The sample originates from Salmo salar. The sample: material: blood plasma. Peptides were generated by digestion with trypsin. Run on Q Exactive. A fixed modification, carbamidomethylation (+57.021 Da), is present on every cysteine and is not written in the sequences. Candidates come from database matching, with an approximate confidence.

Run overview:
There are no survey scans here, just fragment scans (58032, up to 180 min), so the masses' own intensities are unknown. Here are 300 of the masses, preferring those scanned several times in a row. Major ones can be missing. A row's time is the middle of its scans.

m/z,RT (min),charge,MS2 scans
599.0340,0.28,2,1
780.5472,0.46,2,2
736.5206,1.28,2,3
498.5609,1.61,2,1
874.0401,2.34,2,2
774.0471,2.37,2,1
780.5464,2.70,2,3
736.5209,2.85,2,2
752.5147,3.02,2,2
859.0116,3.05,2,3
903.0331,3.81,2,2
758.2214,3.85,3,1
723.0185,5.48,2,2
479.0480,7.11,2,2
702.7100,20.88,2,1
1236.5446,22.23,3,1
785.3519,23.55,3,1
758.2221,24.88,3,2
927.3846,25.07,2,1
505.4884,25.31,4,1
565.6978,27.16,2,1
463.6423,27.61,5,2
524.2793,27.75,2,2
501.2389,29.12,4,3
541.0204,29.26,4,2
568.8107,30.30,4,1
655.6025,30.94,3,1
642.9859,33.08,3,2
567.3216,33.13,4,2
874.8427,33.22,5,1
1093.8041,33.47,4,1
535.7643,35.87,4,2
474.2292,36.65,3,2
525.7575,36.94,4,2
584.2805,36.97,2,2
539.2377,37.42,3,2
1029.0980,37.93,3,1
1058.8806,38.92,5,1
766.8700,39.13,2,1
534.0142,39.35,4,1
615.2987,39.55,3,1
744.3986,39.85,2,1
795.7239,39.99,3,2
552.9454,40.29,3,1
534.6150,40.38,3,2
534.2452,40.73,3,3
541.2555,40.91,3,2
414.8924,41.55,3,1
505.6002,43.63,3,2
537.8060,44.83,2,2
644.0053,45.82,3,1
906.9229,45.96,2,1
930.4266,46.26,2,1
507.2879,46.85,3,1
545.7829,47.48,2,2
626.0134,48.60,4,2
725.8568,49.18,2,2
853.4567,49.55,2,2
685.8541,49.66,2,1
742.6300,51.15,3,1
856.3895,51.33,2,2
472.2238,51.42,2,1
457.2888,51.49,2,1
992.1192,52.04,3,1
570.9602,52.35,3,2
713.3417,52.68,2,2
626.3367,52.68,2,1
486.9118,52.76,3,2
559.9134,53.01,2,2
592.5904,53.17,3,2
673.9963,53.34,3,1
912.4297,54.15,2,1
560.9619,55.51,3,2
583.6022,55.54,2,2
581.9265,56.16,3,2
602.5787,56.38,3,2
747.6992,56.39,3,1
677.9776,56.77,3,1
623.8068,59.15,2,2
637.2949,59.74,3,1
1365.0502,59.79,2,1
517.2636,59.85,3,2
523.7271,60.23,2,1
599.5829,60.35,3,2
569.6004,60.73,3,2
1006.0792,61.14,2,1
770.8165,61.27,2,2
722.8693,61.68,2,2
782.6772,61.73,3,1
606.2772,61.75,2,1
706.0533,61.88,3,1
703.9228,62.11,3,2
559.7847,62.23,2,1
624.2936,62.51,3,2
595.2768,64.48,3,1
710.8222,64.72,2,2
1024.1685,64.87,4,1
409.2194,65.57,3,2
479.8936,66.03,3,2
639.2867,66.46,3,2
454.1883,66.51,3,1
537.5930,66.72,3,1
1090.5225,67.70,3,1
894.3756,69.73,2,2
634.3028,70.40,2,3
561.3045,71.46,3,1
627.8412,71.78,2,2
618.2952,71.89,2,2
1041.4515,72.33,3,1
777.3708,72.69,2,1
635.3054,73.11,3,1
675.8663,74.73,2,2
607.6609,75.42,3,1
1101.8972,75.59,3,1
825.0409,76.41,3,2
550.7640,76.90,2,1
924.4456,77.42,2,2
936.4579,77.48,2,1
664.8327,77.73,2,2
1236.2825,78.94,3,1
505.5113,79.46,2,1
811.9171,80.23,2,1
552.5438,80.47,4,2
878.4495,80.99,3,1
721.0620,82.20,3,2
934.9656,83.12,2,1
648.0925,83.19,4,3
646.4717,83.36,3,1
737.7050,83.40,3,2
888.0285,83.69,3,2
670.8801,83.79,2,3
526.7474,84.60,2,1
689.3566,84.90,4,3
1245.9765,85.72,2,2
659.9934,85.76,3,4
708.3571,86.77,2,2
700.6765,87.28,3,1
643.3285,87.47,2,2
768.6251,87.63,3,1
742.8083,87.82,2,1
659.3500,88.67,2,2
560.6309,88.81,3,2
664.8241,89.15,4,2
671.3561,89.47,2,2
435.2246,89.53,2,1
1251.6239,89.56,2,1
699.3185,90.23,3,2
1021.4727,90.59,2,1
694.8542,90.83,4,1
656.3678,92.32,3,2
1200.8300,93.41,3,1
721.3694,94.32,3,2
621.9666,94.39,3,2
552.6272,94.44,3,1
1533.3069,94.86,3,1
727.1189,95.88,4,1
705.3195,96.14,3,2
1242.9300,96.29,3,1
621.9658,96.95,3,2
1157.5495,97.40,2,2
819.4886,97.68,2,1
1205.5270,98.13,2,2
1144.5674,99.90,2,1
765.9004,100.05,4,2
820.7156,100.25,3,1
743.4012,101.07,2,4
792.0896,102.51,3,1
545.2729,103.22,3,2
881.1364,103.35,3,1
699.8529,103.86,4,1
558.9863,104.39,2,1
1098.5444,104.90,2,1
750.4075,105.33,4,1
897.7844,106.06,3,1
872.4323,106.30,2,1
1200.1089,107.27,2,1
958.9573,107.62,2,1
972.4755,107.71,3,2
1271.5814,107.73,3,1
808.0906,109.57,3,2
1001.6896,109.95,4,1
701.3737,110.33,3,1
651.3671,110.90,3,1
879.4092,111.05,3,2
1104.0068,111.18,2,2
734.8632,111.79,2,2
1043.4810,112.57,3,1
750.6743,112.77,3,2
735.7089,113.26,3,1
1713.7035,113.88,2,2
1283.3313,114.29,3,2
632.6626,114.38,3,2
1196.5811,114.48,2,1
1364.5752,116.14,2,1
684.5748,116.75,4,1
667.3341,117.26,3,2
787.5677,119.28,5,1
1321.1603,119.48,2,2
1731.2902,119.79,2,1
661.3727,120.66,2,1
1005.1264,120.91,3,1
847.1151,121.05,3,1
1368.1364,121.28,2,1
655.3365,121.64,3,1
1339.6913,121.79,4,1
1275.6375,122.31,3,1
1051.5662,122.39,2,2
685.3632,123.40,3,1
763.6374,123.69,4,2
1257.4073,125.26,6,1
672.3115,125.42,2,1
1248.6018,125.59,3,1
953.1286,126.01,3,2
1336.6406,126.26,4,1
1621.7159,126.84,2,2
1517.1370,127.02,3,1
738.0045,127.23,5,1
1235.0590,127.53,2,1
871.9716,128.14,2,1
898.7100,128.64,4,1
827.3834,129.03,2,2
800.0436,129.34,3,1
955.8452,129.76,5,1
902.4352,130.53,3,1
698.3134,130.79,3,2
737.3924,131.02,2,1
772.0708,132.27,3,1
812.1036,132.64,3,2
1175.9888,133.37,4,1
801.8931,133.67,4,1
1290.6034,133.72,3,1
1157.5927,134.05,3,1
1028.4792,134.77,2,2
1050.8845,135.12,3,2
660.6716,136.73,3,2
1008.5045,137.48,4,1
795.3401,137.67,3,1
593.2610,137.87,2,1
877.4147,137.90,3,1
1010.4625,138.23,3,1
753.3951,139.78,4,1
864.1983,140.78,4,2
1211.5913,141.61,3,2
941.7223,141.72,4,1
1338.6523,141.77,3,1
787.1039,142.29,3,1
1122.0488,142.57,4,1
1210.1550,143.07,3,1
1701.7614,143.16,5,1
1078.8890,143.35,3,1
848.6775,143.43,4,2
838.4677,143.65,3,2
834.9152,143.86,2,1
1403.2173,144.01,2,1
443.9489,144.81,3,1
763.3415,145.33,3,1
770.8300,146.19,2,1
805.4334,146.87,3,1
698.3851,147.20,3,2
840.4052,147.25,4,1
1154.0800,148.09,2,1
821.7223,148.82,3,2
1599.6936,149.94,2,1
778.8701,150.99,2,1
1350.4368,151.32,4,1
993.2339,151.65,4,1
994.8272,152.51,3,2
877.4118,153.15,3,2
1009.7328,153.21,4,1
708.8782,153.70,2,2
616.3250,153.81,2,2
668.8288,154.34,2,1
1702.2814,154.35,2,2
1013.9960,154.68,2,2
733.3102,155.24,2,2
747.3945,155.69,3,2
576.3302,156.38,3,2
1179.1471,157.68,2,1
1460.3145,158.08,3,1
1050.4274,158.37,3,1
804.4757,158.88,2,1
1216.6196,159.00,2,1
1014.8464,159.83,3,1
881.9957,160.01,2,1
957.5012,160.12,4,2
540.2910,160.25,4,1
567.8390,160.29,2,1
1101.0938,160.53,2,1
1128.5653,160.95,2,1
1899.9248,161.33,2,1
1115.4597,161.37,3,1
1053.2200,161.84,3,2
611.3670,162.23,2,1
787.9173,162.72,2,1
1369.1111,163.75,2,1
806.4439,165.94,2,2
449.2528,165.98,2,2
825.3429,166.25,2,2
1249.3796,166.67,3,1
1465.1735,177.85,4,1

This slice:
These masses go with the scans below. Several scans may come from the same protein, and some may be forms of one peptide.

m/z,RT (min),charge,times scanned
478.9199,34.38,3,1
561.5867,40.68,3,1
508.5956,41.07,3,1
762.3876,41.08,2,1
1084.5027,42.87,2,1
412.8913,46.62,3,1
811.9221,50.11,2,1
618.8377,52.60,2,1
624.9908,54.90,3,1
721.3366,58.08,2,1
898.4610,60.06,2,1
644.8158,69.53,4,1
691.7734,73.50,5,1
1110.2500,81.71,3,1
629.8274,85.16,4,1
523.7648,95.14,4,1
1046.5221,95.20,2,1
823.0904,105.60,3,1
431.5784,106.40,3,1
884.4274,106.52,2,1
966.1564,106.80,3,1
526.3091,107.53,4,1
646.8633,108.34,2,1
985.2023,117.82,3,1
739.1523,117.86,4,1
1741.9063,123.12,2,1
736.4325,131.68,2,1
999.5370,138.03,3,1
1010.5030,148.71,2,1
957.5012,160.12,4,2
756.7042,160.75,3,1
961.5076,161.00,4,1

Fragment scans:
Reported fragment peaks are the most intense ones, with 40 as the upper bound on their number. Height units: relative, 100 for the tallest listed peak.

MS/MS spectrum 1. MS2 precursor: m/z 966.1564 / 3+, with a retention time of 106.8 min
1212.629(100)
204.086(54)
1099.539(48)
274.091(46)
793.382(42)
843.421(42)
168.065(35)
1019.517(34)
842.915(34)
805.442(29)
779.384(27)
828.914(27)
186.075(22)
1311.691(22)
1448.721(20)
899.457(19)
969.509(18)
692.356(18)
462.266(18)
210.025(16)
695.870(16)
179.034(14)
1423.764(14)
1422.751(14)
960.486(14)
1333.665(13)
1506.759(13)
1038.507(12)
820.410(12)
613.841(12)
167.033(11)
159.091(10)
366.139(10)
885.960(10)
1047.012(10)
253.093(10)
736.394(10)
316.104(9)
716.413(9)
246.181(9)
Possible identities: {"SSLFVDRVDAKDDHVLMYLTELSSR": 0.90}
Protein: Alpha-2-macroglobulin (LOC106580921, A0A1S3NRT6)
Peak assignments: 1212.63 y10; 1099.54 y9; 793.38 b14^2+; 843.42 b15^2+ isotope; 1019.52 b9; 842.92 b15^2+; 805.44 y7; 1311.69 y11; 1448.72 prec^2+; 899.46 b16^2+; 692.36 y6; 462.27 y4; 960.49 prec-17^3+; 1333.67 b12; 253.09 internal DH

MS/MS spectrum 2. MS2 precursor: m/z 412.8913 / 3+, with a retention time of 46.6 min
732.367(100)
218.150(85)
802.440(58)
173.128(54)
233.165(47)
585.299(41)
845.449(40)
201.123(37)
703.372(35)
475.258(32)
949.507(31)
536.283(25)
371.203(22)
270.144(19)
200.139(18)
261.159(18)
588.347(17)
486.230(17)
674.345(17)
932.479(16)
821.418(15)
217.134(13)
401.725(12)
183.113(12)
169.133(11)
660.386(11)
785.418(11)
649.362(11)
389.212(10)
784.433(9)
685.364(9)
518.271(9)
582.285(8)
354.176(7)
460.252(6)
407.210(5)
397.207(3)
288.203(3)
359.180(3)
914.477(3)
Possible identities: {"SSLFVDRVDAK": 0.99}
Protein: Alpha-2-macroglobulin (LOC106580921, A0A1S3NRT6)
Peak assignments: 218.15 y2; 802.44 y7; 233.17 internal LF-28; 201.12 y2-17; 703.37 y6; 475.26 y8^2+; 949.51 y8; 371.20 internal VDR; 270.14 b3-18; 200.14 y2-18; 261.16 internal LF; 588.35 y5; 486.23 internal DRVD; 932.48 y8-17; 401.73 y7^2+; 785.42 y7-17; 784.43 y7-18; 685.36 y6-18; 518.27 internal FVDR

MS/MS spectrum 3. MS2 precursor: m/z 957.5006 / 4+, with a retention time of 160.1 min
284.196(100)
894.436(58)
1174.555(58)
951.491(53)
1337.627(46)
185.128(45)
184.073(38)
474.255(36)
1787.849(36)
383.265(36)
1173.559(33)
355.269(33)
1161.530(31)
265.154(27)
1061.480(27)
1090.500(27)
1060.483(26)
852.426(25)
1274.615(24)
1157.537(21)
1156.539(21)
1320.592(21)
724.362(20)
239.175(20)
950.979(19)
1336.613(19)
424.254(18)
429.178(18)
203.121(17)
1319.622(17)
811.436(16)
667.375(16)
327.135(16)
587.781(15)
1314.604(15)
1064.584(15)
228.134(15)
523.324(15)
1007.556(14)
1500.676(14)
Possible identities: {"LAVVPEMAPVVQVLVYSMLPSETVIAHSMNFPTEK": 0.90}
Protein: Alpha-2-macroglobulin (LOC106580921, A0A1S3NRT6)
Peak assignments: 284.20 b3; 894.44 y16^2+; 185.13 b2; 474.26 y4; 1787.85 y16; 383.27 b4; 355.27 a4; 1161.53 y10; 1090.50 y9; 1274.62 y11; 950.98 y17^2+; 424.25 internal PVVQ; 429.18 internal PEMA; 811.44 b8; 523.32 internal PVVQV; 1007.56 b10

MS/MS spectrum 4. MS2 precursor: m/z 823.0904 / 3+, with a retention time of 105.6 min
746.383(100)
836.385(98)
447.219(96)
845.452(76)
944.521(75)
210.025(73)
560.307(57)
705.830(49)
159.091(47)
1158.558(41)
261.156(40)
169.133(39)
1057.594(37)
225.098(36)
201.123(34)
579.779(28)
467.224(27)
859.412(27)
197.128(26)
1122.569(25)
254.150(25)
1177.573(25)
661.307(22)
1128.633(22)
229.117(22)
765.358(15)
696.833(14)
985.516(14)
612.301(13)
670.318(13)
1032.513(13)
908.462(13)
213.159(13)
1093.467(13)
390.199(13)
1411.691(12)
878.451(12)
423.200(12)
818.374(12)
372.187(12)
Possible identities: {"SHPLNSEAPVGSYAIVVWIGENK": 0.99}
Protein: Alpha-2-macroglobulin (LOC106580921, A0A1S3NRT6)
Peak assignments: 746.38 y6; 836.39 b8; 447.22 y4; 845.45 y7; 944.52 y8; 560.31 y5; 705.83 b14^2+; 159.09 Imm-W; 1158.56 b12-18; 261.16 y2; 169.13 internal PV-28; 1057.59 y9; 225.10 b2; 579.78 b12-18^2+; 467.22 b9^2+; 197.13 internal PV; 254.15 internal PVG; 661.31 b13-18^2+; 1128.63 y10; 765.36 b7; 696.83 b14-18^2+; 612.30 internal PLNSEA; 670.32 b13^2+; 1032.51 b10; 213.16 internal IV; 390.20 y3; 818.37 b8-18; 372.19 y3-18

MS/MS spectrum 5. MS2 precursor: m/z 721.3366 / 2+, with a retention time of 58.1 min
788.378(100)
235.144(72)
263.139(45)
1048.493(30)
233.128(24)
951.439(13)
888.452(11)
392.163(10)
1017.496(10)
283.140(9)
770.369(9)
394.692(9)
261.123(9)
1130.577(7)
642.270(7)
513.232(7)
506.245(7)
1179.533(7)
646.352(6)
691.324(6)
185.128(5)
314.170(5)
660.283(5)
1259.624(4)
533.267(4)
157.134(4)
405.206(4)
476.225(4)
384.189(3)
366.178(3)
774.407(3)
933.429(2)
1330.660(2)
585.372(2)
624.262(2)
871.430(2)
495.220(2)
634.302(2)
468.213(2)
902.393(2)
Possible identities: {"YVMPYPGQTEEK": 0.99}
Protein: Alpha-2-macroglobulin (LOC106580921, A0A1S3NRT6)
Peak assignments: 788.38 y7; 235.14 a2; 263.14 b2; 1048.49 y9; 233.13 internal PY-28; 951.44 y8; 392.16 internal MPY; 283.14 internal PGQ; 770.37 y7-18; 394.69 y7^2+; 261.12 internal PY; 642.27 internal PGQTEE; 513.23 internal PGQTE; 506.25 y4; 1179.53 y10; 691.32 y6; 476.23 y8^2+; 384.19 internal PGQT; 933.43 y8-18; 634.30 y5

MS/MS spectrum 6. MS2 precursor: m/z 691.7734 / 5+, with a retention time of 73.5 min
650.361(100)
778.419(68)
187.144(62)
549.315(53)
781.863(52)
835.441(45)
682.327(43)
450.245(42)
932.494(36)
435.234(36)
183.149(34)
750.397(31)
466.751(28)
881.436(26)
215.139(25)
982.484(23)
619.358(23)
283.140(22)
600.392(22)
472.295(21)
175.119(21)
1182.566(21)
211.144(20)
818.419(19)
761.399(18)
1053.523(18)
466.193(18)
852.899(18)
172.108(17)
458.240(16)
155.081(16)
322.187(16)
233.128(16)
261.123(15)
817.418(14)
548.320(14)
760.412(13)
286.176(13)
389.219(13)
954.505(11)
Possible identities: {"KVMIKPYKPMTFVQTDKPIYNPGQTVQFR": 0.90}
Protein: Alpha-2-macroglobulin (LOC106580921, A0A1S3NRT6)
Peak assignments: 650.36 y5; 778.42 y6; 549.32 y4; 835.44 y7; 450.25 y3; 932.49 y8; 466.75 y8^2+; 283.14 internal PGQ; 600.39 b5; 472.30 b4; 175.12 y1; 211.14 b2-17; 818.42 y7-17; 761.40 y6-17; 458.24 y8-17^2+; 155.08 internal PG; 322.19 y2; 233.13 internal PY-28; 261.12 internal PY; 760.41 y6-18; 389.22 internal KPY; 954.51 b16^2+
Further peaks fit a co-eluting peptide: QAEATMMALPYR (2+), giving 435.23 y3; 548.32 y4; 619.36 y5; 750.40 y6; 881.44 y7; 982.48 y8; 1053.52 y9; 1182.57 y10

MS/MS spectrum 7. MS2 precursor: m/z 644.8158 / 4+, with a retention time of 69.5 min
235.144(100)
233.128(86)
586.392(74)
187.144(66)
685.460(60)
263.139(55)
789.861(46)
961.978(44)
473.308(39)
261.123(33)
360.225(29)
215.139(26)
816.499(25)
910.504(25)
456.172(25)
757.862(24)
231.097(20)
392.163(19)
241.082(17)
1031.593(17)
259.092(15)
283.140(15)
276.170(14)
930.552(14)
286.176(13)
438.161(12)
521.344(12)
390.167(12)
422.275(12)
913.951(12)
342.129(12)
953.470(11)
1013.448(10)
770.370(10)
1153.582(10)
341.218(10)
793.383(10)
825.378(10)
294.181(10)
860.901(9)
Possible identities: {"YVMPYPGQTEEKNEPYEVFKK": 0.90}
Protein: Alpha-2-macroglobulin (LOC106580921, A0A1S3NRT6)
Peak assignments: 235.14 a2; 263.14 b2; 961.98 y16^2+; 910.50 y7; 392.16 internal MPY; 283.14 internal PGQ; 521.34 y4; 390.17 internal EPY; 422.28 y3; 953.47 y16-17^2+; 1153.58 y9

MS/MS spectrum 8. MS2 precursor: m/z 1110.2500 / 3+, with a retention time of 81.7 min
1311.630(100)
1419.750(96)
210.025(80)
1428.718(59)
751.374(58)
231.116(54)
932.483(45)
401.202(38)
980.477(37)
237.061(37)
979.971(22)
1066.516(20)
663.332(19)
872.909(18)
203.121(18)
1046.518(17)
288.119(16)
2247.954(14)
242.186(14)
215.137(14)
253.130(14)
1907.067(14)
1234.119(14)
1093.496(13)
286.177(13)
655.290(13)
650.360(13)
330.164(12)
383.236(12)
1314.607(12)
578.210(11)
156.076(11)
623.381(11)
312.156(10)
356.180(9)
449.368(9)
Possible identities: {"VMIKPYKPMTFVQTDKPIYNPGQTVQFR via the M+2 peak": 0.40, "VMIKPYKPMTFVQ[Deamidated]TDKPIYNPGQTVQFR via the M+1 peak": 0.15, "something unlisted": 0.45}
Protein: Alpha-2-macroglobulin (LOC106580921, A0A1S3NRT6), if the peptide is right
Peak assignments (first sequence): 1419.75 y12; 231.12 b2; 932.48 y8; 203.12 a2; 1046.52 y9; 1234.12 y21^2+; 650.36 y5

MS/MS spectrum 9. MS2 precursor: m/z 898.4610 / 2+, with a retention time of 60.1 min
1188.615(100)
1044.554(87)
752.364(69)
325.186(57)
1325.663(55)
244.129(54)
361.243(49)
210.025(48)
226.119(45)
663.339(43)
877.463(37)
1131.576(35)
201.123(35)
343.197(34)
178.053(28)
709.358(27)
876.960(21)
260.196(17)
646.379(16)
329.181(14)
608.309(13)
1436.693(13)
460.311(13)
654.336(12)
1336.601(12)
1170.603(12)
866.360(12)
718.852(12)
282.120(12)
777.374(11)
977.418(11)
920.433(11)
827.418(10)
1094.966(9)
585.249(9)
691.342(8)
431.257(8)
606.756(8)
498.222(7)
Possible identities: {"[Carbamyl]-VTVQHGSPATEGEVTLK": 0.85, "something unlisted": 0.15}
Protein: Alpha-2-macroglobulin (LOC106580921, A0A1S3NRT6)
Peak assignments: 1188.62 y12; 1044.55 y10; 752.36 b7; 325.19 b3-18; 1325.66 y13; 244.13 b2; 361.24 y3; 226.12 b2-18; 663.34 y13^2+; 1131.58 y11; 201.12 internal TV; 343.20 b3; 260.20 y2; 646.38 y6; 329.18 internal TVQ; 608.31 b5; 1436.69 y14-17; 460.31 y4; 654.34 y13-18^2+; 1336.60 b13; 1170.60 y12-18; 718.85 y14-17^2+; 282.12 internal HGS; 827.42 y16^2+; 585.25 internal PATEGE

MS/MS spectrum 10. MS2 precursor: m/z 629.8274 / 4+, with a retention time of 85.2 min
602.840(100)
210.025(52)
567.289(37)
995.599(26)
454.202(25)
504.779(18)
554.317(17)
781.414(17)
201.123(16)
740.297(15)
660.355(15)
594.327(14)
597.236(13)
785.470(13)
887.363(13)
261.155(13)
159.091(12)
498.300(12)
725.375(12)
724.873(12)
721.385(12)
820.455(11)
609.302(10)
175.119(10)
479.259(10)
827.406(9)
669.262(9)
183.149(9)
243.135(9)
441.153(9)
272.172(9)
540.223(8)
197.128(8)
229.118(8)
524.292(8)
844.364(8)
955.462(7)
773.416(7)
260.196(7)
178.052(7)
Possible identities: {"[Carbamyl]-ATTHIPYQLEDPVACLHVRPR": 0.80, "something unlisted": 0.20}
Protein: Alpha-2-macroglobulin (LOC106580921, A0A1S3NRT6), if the peptide is right
Peak assignments: 602.84 y10^2+; 567.29 b5; 454.20 b4; 504.78 y8^2+; 554.32 y9^2+; 781.41 y13^2+; 660.36 y11^2+; 594.33 y10-17^2+; 725.38 y12^2+ isotope; 724.87 y12^2+; 175.12 y1; 827.41 b7; 243.14 internal LE; 272.17 y2; 197.13 internal PV; 955.46 b8

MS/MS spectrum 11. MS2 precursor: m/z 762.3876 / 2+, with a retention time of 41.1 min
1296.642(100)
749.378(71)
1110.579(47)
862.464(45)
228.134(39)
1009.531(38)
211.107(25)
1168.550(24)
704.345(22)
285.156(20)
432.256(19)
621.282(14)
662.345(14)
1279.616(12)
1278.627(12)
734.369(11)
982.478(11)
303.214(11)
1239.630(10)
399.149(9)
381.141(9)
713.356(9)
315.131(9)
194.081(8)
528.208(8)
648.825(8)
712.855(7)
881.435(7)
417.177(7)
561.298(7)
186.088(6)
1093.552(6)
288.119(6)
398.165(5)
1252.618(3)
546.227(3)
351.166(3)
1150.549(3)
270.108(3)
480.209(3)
Possible identities: {"VQGETFLSTEERK": 0.99}
Protein: Alpha-2-macroglobulin (LOC106580921, A0A1S3NRT6)
Peak assignments: 1296.64 y11; 749.38 y6; 1110.58 y9; 862.46 y7; 228.13 b2; 1009.53 y8; 211.11 b2-17; 704.35 y12-17^2+; 285.16 b3; 432.26 y3; 662.35 y5; 1279.62 y11-17; 1278.63 y11-18; 303.21 y2; 1239.63 y10; 713.36 y12^2+ isotope; 315.13 internal QGE; 648.83 y11^2+; 712.86 y12^2+; 561.30 y4; 186.09 internal QG; 1093.55 y9-17; 288.12 internal GET; 270.11 internal GET-18

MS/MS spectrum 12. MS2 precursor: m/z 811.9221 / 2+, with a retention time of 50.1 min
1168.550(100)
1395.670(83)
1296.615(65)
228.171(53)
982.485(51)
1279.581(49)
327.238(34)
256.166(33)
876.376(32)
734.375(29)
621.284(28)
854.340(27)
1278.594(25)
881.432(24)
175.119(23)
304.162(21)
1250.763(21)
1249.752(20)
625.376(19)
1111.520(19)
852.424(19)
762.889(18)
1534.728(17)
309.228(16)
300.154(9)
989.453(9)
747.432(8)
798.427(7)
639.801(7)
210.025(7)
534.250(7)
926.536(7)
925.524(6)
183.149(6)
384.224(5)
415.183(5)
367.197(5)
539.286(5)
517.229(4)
Possible identities: {"VKVQGETFLSTEER": 0.99}
Protein: Alpha-2-macroglobulin (LOC106580921, A0A1S3NRT6)
Peak assignments: 1168.55 y10; 1395.67 y12; 1296.62 y11; 228.17 b2; 982.49 y8; 1279.58 y11-17; 327.24 b3; 734.38 y6; 621.28 y5; 1278.59 y11-18; 881.43 y7; 175.12 y1; 304.16 y2; 1111.52 y9; 309.23 b3-18; 639.80 y11-18^2+; 534.25 y4; 517.23 y4-17

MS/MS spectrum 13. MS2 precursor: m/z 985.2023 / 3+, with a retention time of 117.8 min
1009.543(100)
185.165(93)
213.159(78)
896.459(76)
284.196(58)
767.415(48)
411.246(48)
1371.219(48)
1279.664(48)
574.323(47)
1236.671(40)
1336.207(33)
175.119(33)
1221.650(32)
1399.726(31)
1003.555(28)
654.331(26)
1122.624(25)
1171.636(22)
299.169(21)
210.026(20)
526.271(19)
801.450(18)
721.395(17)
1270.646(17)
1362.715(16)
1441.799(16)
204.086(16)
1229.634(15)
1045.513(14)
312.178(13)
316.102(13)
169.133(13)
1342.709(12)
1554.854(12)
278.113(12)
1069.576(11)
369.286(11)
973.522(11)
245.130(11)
Possible identities: {"VIALDTSFRPVNQLYNIIELQDVHR": 0.99}
Protein: Alpha-2-macroglobulin (LOC106580921, A0A1S3NRT6)
Peak assignments: 1009.54 y8; 185.17 a2; 213.16 b2; 896.46 y7; 284.20 b3; 767.42 y6; 411.25 y3; 1371.22 y23^2+; 1236.67 y10; 175.12 y1; 1221.65 y20^2+; 1399.73 y11; 1003.56 b9; 654.33 y5; 1122.62 y9; 526.27 y4; 721.40 b13^2+; 1270.65 y21-17^2+; 1362.72 y23-17^2+; 312.18 y2; 1554.85 b14; 278.11 internal YN

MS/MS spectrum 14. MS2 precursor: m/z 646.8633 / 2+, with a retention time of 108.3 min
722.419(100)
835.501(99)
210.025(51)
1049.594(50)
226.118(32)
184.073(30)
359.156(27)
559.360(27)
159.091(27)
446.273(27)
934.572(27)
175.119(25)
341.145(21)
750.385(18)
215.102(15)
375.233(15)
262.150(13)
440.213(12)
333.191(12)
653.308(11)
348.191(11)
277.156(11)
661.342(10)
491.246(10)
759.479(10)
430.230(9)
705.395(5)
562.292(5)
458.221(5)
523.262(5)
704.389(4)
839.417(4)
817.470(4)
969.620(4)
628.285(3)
Possible identities: {"GSVDVLYLALSR": 0.50, "GSVDVIYLALSR": 0.50}
Protein: Alpha-2-macroglobulin (LOC106580921, A0A1S3NRT6)
Peak assignments (first sequence): 722.42 y6; 835.50 y7; 1049.59 y9; 226.12 b3-18; 359.16 b4; 559.36 y5; 446.27 y4; 934.57 y8; 175.12 y1; 341.15 b4-18; 215.10 internal VD; 375.23 y3; 262.15 y2; 440.21 b5-18; 348.19 internal YLA; 277.16 internal LY; 491.25 internal DVLY; 430.23 a5; 705.40 y6-17; 458.22 b5

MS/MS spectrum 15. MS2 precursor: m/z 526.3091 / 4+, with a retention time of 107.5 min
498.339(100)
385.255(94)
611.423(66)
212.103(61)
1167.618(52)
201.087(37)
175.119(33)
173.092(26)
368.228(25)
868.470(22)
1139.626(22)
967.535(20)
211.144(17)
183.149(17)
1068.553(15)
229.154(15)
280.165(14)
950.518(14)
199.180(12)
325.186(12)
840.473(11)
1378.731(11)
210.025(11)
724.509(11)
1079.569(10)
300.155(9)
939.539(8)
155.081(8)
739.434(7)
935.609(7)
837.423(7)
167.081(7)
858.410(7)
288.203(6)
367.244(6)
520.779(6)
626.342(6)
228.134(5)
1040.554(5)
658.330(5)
Possible identities: {"AEVELCRPLVPNIIIPIR": 0.99}
Protein: Alpha-2-macroglobulin (LOC106580921, A0A1S3NRT6)
Peak assignments: 498.34 y4; 385.26 y3; 611.42 y5; 212.10 internal PN; 1167.62 b10; 201.09 b2; 175.12 y1; 173.09 a2; 368.23 y3-17; 1139.63 a10; 211.14 internal PL; 183.15 internal PL-28; 1068.55 b9; 325.19 internal PNI; 724.51 y6; 300.16 b3; 935.61 y8; 858.41 b7; 288.20 y2; 367.24 y3-18; 228.13 internal NI; 1040.55 a9

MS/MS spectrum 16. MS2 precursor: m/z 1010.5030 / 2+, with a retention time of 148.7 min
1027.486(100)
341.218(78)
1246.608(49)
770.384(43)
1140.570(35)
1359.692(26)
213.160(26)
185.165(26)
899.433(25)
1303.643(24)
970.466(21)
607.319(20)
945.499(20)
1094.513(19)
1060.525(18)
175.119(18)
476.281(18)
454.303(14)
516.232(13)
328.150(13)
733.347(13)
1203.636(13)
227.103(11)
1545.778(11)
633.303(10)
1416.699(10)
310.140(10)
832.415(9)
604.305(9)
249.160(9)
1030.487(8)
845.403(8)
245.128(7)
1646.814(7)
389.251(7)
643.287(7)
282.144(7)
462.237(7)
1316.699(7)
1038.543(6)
Possible identities: {"FPETWIWDLVEVGESGR": 0.90}
Protein: Alpha-2-macroglobulin (LOC106580921, A0A1S3NRT6)
Peak assignments: 1246.61 y11; 1359.69 y12; 945.50 y9; 1060.53 y10; 175.12 y1; 328.15 internal PET; 733.35 y7; 1545.78 y13; 310.14 internal PET-18; 832.42 y8; 604.31 y6; 245.13 b2; 1646.81 y14; 643.29 b5-18

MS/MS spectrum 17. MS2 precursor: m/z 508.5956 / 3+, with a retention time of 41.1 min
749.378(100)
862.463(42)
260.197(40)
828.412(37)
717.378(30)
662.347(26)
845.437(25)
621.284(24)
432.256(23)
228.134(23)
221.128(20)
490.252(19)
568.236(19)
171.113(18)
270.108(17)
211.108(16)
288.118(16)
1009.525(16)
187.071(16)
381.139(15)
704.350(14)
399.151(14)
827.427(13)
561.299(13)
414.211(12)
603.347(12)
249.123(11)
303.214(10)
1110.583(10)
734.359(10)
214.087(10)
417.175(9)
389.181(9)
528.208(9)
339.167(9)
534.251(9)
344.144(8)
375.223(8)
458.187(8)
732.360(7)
The same neutral mass as scan 11, in a different charge state and at about the same time. Recurring here: that scan's y2, y3, y4, y5, y6, y7, y8 and y9.
Possible identities: {"VQGETFLSTEERK": 0.99}
Protein: Alpha-2-macroglobulin (LOC106580921, A0A1S3NRT6)
Peak assignments: 749.38 y6; 862.46 y7; 662.35 y5; 845.44 y7-17; 432.26 y3; 228.13 b2; 221.13 internal TF-28; 270.11 internal GET-18; 211.11 b2-17; 288.12 internal GET; 1009.53 y8; 187.07 internal GE; 561.30 y4; 249.12 internal TF; 303.21 y2; 1110.58 y9

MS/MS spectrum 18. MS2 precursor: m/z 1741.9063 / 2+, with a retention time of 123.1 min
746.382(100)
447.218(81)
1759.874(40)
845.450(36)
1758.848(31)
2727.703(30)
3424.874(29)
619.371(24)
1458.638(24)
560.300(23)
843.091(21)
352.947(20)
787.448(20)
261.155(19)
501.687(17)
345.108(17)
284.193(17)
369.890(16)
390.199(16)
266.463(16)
Possible identities: {"TTSSGNILQLSHPLNSEAPVGSYAIVVWIGENK via the M+1 peak": 0.55, "something unlisted": 0.45}
Protein: Alpha-2-macroglobulin (LOC106580921, A0A1S3NRT6), if the peptide is right
Peak assignments: 746.38 y6; 447.22 y4; 845.45 y7; 560.30 y5; 261.16 y2; 390.20 y3

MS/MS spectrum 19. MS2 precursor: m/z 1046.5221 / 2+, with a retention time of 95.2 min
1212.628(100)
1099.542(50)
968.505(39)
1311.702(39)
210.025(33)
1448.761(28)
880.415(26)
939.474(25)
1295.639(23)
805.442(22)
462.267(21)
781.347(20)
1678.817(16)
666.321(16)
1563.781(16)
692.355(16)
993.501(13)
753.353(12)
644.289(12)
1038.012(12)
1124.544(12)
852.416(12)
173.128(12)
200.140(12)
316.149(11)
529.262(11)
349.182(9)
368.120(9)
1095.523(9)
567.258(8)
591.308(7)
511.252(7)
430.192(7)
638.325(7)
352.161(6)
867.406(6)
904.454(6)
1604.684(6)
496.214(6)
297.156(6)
Compared with scan 1, this peptide measures about 804.42 Da lighter. Shared peaks include that scan's y4, y6, y7, y9, y10 and y11.
Possible identities: {"VDAKDDHVLMYLTELSSR": 0.99}
Protein: Alpha-2-macroglobulin (LOC106580921, A0A1S3NRT6)
Peak assignments: 1212.63 y10; 1099.54 y9; 968.51 y8; 1311.70 y11; 1448.76 y12; 880.42 b8; 939.47 y16^2+; 805.44 y7; 462.27 y4; 781.35 b7; 1678.82 y14; 1563.78 y13; 692.36 y6; 993.50 b9; 753.35 a7; 644.29 b6; 1038.01 prec-17^2+; 1124.54 b10; 852.42 a8; 200.14 internal AK; 529.26 b5; 349.18 y3; 368.12 internal DDH; 591.31 y5; 511.25 b5-18; 430.19 internal DAKD; 352.16 internal DHV; 496.21 internal KDDH

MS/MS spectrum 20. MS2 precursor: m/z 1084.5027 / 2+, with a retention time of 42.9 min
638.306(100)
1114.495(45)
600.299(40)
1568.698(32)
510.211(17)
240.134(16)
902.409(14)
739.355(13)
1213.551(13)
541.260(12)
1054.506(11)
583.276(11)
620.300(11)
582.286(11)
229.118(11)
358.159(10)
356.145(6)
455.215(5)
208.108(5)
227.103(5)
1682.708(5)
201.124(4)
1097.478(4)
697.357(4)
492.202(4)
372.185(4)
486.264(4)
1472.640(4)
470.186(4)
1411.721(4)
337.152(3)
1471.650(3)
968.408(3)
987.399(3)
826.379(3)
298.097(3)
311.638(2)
Possible identities: {"IDEKNPEEVPDYTPPCHK": 0.99}
Protein: Alpha-2-macroglobulin (LOC106580921, A0A1S3NRT6)
Peak assignments: 638.31 y5; 1114.50 y9; 600.30 b5; 1568.70 y13; 902.41 y7; 739.36 y6; 1213.55 y10; 541.26 y4; 1054.51 b9; 583.28 b5-17; 582.29 b5-18; 229.12 b2; 358.16 b3; 356.15 internal PEE; 455.22 internal PEEV; 227.10 internal PE; 201.12 a2; 1097.48 y9-17; 697.36 b6; 492.20 internal PPCH; 372.19 internal EKN; 486.26 b4; 470.19 internal NPEE; 1471.65 y12; 826.38 b7; 298.10 internal CH

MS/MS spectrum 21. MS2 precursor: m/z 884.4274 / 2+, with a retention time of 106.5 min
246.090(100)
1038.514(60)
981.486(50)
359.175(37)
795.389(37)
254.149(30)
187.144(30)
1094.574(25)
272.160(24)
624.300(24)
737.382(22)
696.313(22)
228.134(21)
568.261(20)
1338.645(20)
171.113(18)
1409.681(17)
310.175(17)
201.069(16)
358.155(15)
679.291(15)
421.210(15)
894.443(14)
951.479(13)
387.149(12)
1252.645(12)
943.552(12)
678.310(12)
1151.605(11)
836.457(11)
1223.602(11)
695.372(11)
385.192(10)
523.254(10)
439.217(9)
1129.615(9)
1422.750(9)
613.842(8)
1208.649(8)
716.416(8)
Possible identities: {"MNLADEISVVQEEYK": 0.99}
Protein: Alpha-2-macroglobulin (LOC106580921, A0A1S3NRT6)
Peak assignments: 246.09 b2; 981.49 y8; 359.18 b3; 795.39 y6; 1094.57 y9; 696.31 y5; 228.13 internal NL; 568.26 y4; 1338.65 y11; 1409.68 y12; 310.18 y2; 679.29 y5-17; 421.21 y3-18; 894.44 y7; 387.15 internal QEE; 678.31 y5-18; 1223.60 y10; 439.22 y3

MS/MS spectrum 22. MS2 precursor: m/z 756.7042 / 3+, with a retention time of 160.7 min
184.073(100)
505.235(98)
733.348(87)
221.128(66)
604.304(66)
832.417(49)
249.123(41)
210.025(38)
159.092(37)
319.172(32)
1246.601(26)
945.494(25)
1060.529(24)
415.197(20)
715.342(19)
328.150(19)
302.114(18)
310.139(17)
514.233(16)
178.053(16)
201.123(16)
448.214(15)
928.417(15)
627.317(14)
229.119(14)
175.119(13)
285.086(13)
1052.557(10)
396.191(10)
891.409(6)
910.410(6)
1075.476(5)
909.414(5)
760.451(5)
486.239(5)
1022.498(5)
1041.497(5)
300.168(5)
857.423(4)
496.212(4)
Relative to scan 16, the neutral mass is about 248.10 Da heavier. The peaks in common include scan 16's y1, y6, y7, y8, y9, y10 and y11.
Possible identities: {"TFFPETWIWDLVEVGESGR": 0.99}
Protein: Alpha-2-macroglobulin (LOC106580921, A0A1S3NRT6)
Peak assignments: 505.24 y5; 733.35 y7; 221.13 a2; 604.30 y6; 832.42 y8; 249.12 b2; 159.09 Imm-W; 319.17 y3; 1246.60 y11; 945.49 y9; 1060.53 y10; 415.20 internal IWD; 715.34 y7-18; 328.15 internal PET; 302.11 internal WD; 310.14 internal PET-18; 201.12 internal DL-28; 448.21 y4; 627.32 internal PETWI; 229.12 internal DL; 175.12 y1; 396.19 b3; 891.41 b7-18; 910.41 b7 isotope; 909.41 b7; 1022.50 b8; 300.17 internal WI

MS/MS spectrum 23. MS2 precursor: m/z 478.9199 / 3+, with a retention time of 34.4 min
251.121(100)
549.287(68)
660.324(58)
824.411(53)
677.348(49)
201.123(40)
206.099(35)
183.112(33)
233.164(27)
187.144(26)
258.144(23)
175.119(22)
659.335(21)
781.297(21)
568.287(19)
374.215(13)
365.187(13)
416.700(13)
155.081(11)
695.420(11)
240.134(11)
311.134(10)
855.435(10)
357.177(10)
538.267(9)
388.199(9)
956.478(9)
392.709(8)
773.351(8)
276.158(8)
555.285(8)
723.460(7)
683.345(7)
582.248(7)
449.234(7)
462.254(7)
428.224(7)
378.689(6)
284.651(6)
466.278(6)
Possible identities: {"DLIHTSSLGHAQR": 0.90}
Protein: Digestive cysteine proteinase 1 (CYSP2, B5X4D9)
Peak assignments: 201.12 a2; 175.12 y1; 568.29 y5; 374.22 y3; 365.19 y10^3+; 240.13 b4^2+; 855.44 y8; 538.27 y10-18^2+; 956.48 y9; 428.22 y8^2+; 284.65 y5^2+

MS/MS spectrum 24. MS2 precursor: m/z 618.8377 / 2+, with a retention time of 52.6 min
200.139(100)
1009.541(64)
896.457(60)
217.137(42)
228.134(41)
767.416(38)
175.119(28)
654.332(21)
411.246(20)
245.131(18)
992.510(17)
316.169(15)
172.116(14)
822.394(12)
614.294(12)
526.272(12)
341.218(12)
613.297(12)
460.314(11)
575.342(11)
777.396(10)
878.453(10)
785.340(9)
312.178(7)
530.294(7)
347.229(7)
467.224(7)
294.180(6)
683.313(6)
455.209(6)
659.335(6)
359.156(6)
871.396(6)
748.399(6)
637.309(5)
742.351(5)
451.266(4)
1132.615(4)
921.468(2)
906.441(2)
Relative to scan 13, this peptide measures about 1716.92 Da lighter. The peaks in common include that scan's y1, y2, y3, y4, y5, y6, y7 and y8.
Possible identities: {"NIIELQDVHR": 0.99}
Protein: Alpha-2-macroglobulin (LOC106580921, A0A1S3NRT6)
Peak assignments: 200.14 a2; 1009.54 y8; 896.46 y7; 228.13 b2; 767.42 y6; 175.12 y1; 654.33 y5; 411.25 y3; 992.51 y8-17; 526.27 y4; 341.22 b3; 878.45 y7-18; 312.18 y2; 637.31 y5-17

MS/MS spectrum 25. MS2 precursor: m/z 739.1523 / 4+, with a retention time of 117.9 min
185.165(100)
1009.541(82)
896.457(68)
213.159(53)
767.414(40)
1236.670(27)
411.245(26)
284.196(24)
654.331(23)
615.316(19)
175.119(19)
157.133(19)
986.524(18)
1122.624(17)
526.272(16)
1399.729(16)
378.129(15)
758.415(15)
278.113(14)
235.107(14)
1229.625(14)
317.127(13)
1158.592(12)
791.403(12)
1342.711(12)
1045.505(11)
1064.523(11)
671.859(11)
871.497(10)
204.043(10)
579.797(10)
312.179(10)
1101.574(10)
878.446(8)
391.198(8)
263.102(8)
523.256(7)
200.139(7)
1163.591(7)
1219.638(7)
Same neutral mass as scan 13, in a different charge state and at about the same time. Shared peaks include scan 13's y4, y5, y6, y7, y8, y9, y10 and y11.
Possible identities: {"VIALDTSFRPVNQLYNIIELQDVHR": 0.99}
Protein: Alpha-2-macroglobulin (LOC106580921, A0A1S3NRT6)
Peak assignments: 185.17 a2; 1009.54 y8; 896.46 y7; 213.16 b2; 767.41 y6; 1236.67 y10; 411.25 y3; 284.20 b3; 654.33 y5; 175.12 y1; 986.52 b9-17; 1122.62 y9; 526.27 y4; 1399.73 y11; 278.11 internal YN; 235.11 internal SF; 312.18 y2; 878.45 y7-18; 391.20 internal LYN; 1219.64 y10-17

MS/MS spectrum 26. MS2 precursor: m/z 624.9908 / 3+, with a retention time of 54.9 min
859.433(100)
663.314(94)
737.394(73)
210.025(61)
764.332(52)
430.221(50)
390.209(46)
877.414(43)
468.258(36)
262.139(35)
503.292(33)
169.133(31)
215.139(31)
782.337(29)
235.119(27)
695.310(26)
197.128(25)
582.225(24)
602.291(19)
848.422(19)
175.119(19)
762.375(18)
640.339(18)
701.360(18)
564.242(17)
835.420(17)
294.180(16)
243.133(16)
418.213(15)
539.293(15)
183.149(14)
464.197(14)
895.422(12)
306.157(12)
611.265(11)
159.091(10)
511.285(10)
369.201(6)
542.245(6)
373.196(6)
Possible identities: {"[Carbamyl]-SGQHELSLIQPTAPHSK": 0.75, "something unlisted": 0.25}
Protein: Alpha-2-macroglobulin (LOC106580921, A0A1S3NRT6), if the peptide is right
Peak assignments: 737.39 y7; 764.33 b7-18; 877.41 b8-18; 468.26 y4; 782.34 b7; 695.31 b6; 582.23 b5; 848.42 y8-17; 640.34 y6; 539.29 y5; 895.42 b8; 306.16 internal APH; 369.20 y7^2+

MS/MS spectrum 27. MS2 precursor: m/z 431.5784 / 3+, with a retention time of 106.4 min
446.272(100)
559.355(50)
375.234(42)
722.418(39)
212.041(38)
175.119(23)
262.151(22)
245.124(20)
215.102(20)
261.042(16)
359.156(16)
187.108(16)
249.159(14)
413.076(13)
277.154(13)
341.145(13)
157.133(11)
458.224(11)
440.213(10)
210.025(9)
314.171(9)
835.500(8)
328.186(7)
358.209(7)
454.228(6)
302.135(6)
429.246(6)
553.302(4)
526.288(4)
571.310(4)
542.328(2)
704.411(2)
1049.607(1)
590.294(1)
Possible identities: {"GSVDVLYLALSR": 0.50, "GSVDVIYLALSR": 0.50}
Protein: Alpha-2-macroglobulin (LOC106580921, A0A1S3NRT6)
Peak assignments (first sequence): 446.27 y4; 559.36 y5; 375.23 y3; 722.42 y6; 175.12 y1; 262.15 y2; 245.12 y2-17; 215.10 internal VD; 359.16 b4; 187.11 internal SV; 249.16 internal LY-28; 277.15 internal LY; 341.15 b4-18; 458.22 b5; 440.21 b5-18; 314.17 internal VDV; 835.50 y7; 328.19 internal DVL; 358.21 y3-17; 302.14 internal SVD; 429.25 y4-17; 553.30 b6-18; 571.31 b6; 542.33 y5-17; 704.41 y6-18

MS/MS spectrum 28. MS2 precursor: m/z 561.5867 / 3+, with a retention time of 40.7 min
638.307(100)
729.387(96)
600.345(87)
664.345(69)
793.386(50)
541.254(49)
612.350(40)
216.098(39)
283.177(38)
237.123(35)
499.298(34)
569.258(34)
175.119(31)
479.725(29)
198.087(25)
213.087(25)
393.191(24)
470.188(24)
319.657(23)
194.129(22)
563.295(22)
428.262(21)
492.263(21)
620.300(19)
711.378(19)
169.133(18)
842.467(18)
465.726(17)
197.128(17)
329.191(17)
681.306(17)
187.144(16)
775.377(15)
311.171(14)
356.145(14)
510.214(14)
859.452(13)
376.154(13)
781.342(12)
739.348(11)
Relative to scan 20, the neutral mass is about 485.25 Da lighter. The peaks in common include that scan's y4, y5 and y6. Moved by the same mass: that scan's b9 to 569.26 (b5 here).
Possible identities: {"NPEEVPDYTPPCHK": 0.90}
Protein: Alpha-2-macroglobulin (LOC106580921, A0A1S3NRT6)
Peak assignments: 638.31 y5; 541.25 y4; 569.26 b5; 470.19 b4; 319.66 y5^2+; 356.15 internal PEE; 781.34 b7; 739.35 y6

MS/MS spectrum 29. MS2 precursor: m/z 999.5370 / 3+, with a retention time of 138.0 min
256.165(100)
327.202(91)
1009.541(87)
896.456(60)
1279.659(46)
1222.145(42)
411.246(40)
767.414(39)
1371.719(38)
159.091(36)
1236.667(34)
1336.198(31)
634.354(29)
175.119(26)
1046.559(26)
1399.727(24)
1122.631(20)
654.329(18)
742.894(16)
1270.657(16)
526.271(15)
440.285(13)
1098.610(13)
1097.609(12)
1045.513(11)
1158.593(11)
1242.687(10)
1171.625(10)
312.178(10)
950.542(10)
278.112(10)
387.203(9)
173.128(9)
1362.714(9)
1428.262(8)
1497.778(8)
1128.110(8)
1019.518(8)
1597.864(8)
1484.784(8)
Against scan 13, the neutral mass is about 43.00 Da heavier. The peaks in common include that scan's y4, y5, y6, y7, y8, y9, y10 and y11. Shifted by that mass, divided by the ion's charge: that scan's b2 to 256.17, b3 to 327.20, b9 to 1046.56, b13^2+ to 742.89, b14 to 1597.86.
Possible identities: {"[Carbamyl]-VIALDTSFRPVNQLYNIIELQDVHR": 0.90}
Protein: Alpha-2-macroglobulin (LOC106580921, A0A1S3NRT6)
Peak assignments: 256.17 b2; 327.20 b3; 1009.54 y8; 896.46 y7; 411.25 y3; 767.41 y6; 1236.67 y10; 175.12 y1; 1046.56 b9; 1399.73 y11; 1122.63 y9; 654.33 y5; 742.89 b13^2+; 526.27 y4; 440.29 b4; 1242.69 b11; 312.18 y2; 278.11 internal YN; 1362.71 y23-17^2+; 1597.86 b14; 1484.78 b13

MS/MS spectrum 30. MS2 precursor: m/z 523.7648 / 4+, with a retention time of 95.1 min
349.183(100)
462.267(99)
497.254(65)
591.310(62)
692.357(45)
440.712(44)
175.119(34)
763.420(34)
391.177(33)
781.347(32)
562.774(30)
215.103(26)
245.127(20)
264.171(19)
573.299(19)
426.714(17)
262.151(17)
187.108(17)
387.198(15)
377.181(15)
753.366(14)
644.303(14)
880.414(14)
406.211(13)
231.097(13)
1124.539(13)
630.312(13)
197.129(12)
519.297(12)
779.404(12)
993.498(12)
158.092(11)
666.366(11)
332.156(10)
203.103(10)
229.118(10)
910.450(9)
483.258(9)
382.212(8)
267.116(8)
Same neutral mass as scan 19, in a different charge state and at about the same time. The peaks in common include scan 19's b7, b8, b9, b10, y3, y4, y5 and y6.
Possible identities: {"VDAKDDHVLMYLTELSSR": 0.99}
Protein: Alpha-2-macroglobulin (LOC106580921, A0A1S3NRT6)
Peak assignments: 349.18 y3; 462.27 y4; 497.25 b9^2+; 591.31 y5; 692.36 y6; 440.71 b8^2+; 175.12 y1; 391.18 b7^2+; 781.35 b7; 562.77 b10^2+; 215.10 b2; 245.13 y2-17; 573.30 y5-18; 262.15 y2; 187.11 a2; 644.30 b11^2+; 880.41 b8; 231.10 internal TE; 1124.54 b10; 993.50 b9; 158.09 y1-17; 332.16 y3-17; 203.10 internal TE-28

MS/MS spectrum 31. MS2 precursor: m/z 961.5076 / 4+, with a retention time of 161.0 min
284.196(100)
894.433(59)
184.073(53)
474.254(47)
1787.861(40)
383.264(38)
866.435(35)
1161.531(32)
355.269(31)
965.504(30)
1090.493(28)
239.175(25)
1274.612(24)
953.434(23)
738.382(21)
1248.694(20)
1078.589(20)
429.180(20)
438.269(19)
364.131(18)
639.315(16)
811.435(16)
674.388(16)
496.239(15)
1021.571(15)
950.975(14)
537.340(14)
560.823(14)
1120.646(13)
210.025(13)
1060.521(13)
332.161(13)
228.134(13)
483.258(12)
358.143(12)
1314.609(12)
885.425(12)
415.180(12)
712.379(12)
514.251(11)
Against scan 3, the neutral mass is about 16.03 Da heavier. Recurring here: scan 3's b8, y4, y9, y10, y11, y16, y16^2+ and y17^2+.
Possible identities: {"LAVVPEMAPVVQVLVYSM[Oxidation]LPSETVIAHSMNFPTEK": 0.80, "LAVVPEM[Oxidation]APVVQVLVYSMLPSETVIAHSMNFPTEK": 0.10}
Protein: Alpha-2-macroglobulin (LOC106580921, A0A1S3NRT6)
Peak assignments (first sequence): 284.20 b3; 894.43 y16^2+; 474.25 y4; 1787.86 y16; 383.26 b4; 1161.53 y10; 355.27 a4; 1090.49 y9; 1274.61 y11; 953.43 y8; 429.18 internal PEMA; 811.44 b8; 950.98 y17^2+; 228.13 internal VQ; 358.14 internal PEM; 885.43 y16-18^2+; 415.18 internal PSET; 514.25 internal PSETV

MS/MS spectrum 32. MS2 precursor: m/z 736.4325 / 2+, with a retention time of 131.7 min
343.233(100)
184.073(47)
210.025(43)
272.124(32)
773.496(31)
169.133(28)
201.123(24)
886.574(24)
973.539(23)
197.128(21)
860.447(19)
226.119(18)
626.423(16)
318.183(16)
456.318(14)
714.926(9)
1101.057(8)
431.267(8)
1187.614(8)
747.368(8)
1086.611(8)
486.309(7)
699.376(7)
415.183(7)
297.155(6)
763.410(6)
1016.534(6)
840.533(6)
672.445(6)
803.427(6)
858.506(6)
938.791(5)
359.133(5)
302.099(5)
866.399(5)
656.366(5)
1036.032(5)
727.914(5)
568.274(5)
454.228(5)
Possible identities: {"[Carbamyl]-LDADKIFGLLPVK": 0.80, "LDADK[Carbamyl]IFGLLPVK": 0.05, "something unlisted": 0.15}
Protein: Alpha-2-macroglobulin (LOC106580921, A0A1S3NRT6)
Peak assignments (first sequence): 343.23 y3; 272.12 b2; 773.50 y7; 886.57 y8; 626.42 y6; 318.18 internal IFG; 456.32 y4; 431.27 internal IFGL; 1016.53 b9; 302.10 internal DAD; 727.91 prec-17^2+; 568.27 b5-18

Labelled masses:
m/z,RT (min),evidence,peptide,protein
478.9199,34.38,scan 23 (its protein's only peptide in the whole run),DLIHTSSLGHAQR,CYSP2 (rests on one peptide)
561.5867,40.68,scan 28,NPEEVPDYTPPCHK,Alpha-2-macroglobulin (A0A1S3NRT6)
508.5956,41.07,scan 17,VQGETFLSTEERK,Alpha-2-macroglobulin (A0A1S3NRT6)
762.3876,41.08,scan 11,VQGETFLSTEERK,Alpha-2-macroglobulin (A0A1S3NRT6)
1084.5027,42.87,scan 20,IDEKNPEEVPDYTPPCHK,Alpha-2-macroglobulin (A0A1S3NRT6)
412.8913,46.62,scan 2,SSLFVDRVDAK,Alpha-2-macroglobulin (A0A1S3NRT6)
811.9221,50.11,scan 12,VKVQGETFLSTEER,Alpha-2-macroglobulin (A0A1S3NRT6)
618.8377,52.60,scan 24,NIIELQDVHR,Alpha-2-macroglobulin (A0A1S3NRT6)
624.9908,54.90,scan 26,[Carbamyl]-SGQHELSLIQPTAPHSK (uncertain),"Alpha-2-macroglobulin (A0A1S3NRT6), if the peptide is right"
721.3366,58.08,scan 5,YVMPYPGQTEEK,Alpha-2-macroglobulin (A0A1S3NRT6)
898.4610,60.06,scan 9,[Carbamyl]-VTVQHGSPATEGEVTLK,Alpha-2-macroglobulin (A0A1S3NRT6)
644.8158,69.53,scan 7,YVMPYPGQTEEKNEPYEVFKK,Alpha-2-macroglobulin (A0A1S3NRT6)
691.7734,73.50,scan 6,KVMIKPYKPMTFVQTDKPIYNPGQTVQFR,Alpha-2-macroglobulin (A0A1S3NRT6)
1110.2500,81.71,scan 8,VMIKPYKPMTFVQTDKPIYNPGQTVQFR via the M+2 peak (only a guess),"Alpha-2-macroglobulin (A0A1S3NRT6), if the peptide is right"
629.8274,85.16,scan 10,[Carbamyl]-ATTHIPYQLEDPVACLHVRPR (uncertain),"Alpha-2-macroglobulin (A0A1S3NRT6), if the peptide is right"
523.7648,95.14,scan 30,VDAKDDHVLMYLTELSSR,Alpha-2-macroglobulin (A0A1S3NRT6)
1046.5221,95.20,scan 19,VDAKDDHVLMYLTELSSR,Alpha-2-macroglobulin (A0A1S3NRT6)
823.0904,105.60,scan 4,SHPLNSEAPVGSYAIVVWIGENK,Alpha-2-macroglobulin (A0A1S3NRT6)
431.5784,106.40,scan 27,GSVDVLYLALSR (I or L uncertain),Alpha-2-macroglobulin (A0A1S3NRT6)
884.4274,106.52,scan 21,MNLADEISVVQEEYK,Alpha-2-macroglobulin (A0A1S3NRT6)
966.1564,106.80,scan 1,SSLFVDRVDAKDDHVLMYLTELSSR,Alpha-2-macroglobulin (A0A1S3NRT6)
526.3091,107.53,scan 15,AEVELCRPLVPNIIIPIR,Alpha-2-macroglobulin (A0A1S3NRT6)
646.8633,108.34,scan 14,GSVDVLYLALSR (I or L uncertain),Alpha-2-macroglobulin (A0A1S3NRT6)
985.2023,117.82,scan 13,VIALDTSFRPVNQLYNIIELQDVHR,Alpha-2-macroglobulin (A0A1S3NRT6)
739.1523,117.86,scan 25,VIALDTSFRPVNQLYNIIELQDVHR,Alpha-2-macroglobulin (A0A1S3NRT6)
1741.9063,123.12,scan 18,TTSSGNILQLSHPLNSEAPVGSYAIVVWIGENK via the M+1 peak (uncertain),"Alpha-2-macroglobulin (A0A1S3NRT6), if the peptide is right"
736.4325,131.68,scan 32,[Carbamyl]-LDADKIFGLLPVK (site uncertain),Alpha-2-macroglobulin (A0A1S3NRT6)
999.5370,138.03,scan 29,[Carbamyl]-VIALDTSFRPVNQLYNIIELQDVHR,Alpha-2-macroglobulin (A0A1S3NRT6)
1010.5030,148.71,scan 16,FPETWIWDLVEVGESGR,Alpha-2-macroglobulin (A0A1S3NRT6)
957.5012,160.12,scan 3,LAVVPEMAPVVQVLVYSMLPSETVIAHSMNFPTEK,Alpha-2-macroglobulin (A0A1S3NRT6)
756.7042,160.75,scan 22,TFFPETWIWDLVEVGESGR,Alpha-2-macroglobulin (A0A1S3NRT6)
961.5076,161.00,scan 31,LAVVPEMAPVVQVLVYSM[Oxidation]LPSETVIAHSMNFPTEK (site uncertain),Alpha-2-macroglobulin (A0A1S3NRT6)

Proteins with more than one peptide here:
- Scans 1, 2, 3, 4, 5, 6, 7, 9, 11, 12, 13, 14, 15, 16, 17, 19, 20, 21, 22, 24, 25, 27, 28, 29, 30, 31 and 32: 21 peptides of Alpha-2-macroglobulin (LOC106580921, A0A1S3NRT6). These scans cover residues 103-170, 189-211, 230-244, 261-296, 505-516, 527-578, 629-641, 664-684, 749-767 and 1393-1417 of its 1461 residues. Scans 8, 10, 18 and 26 may belong here too.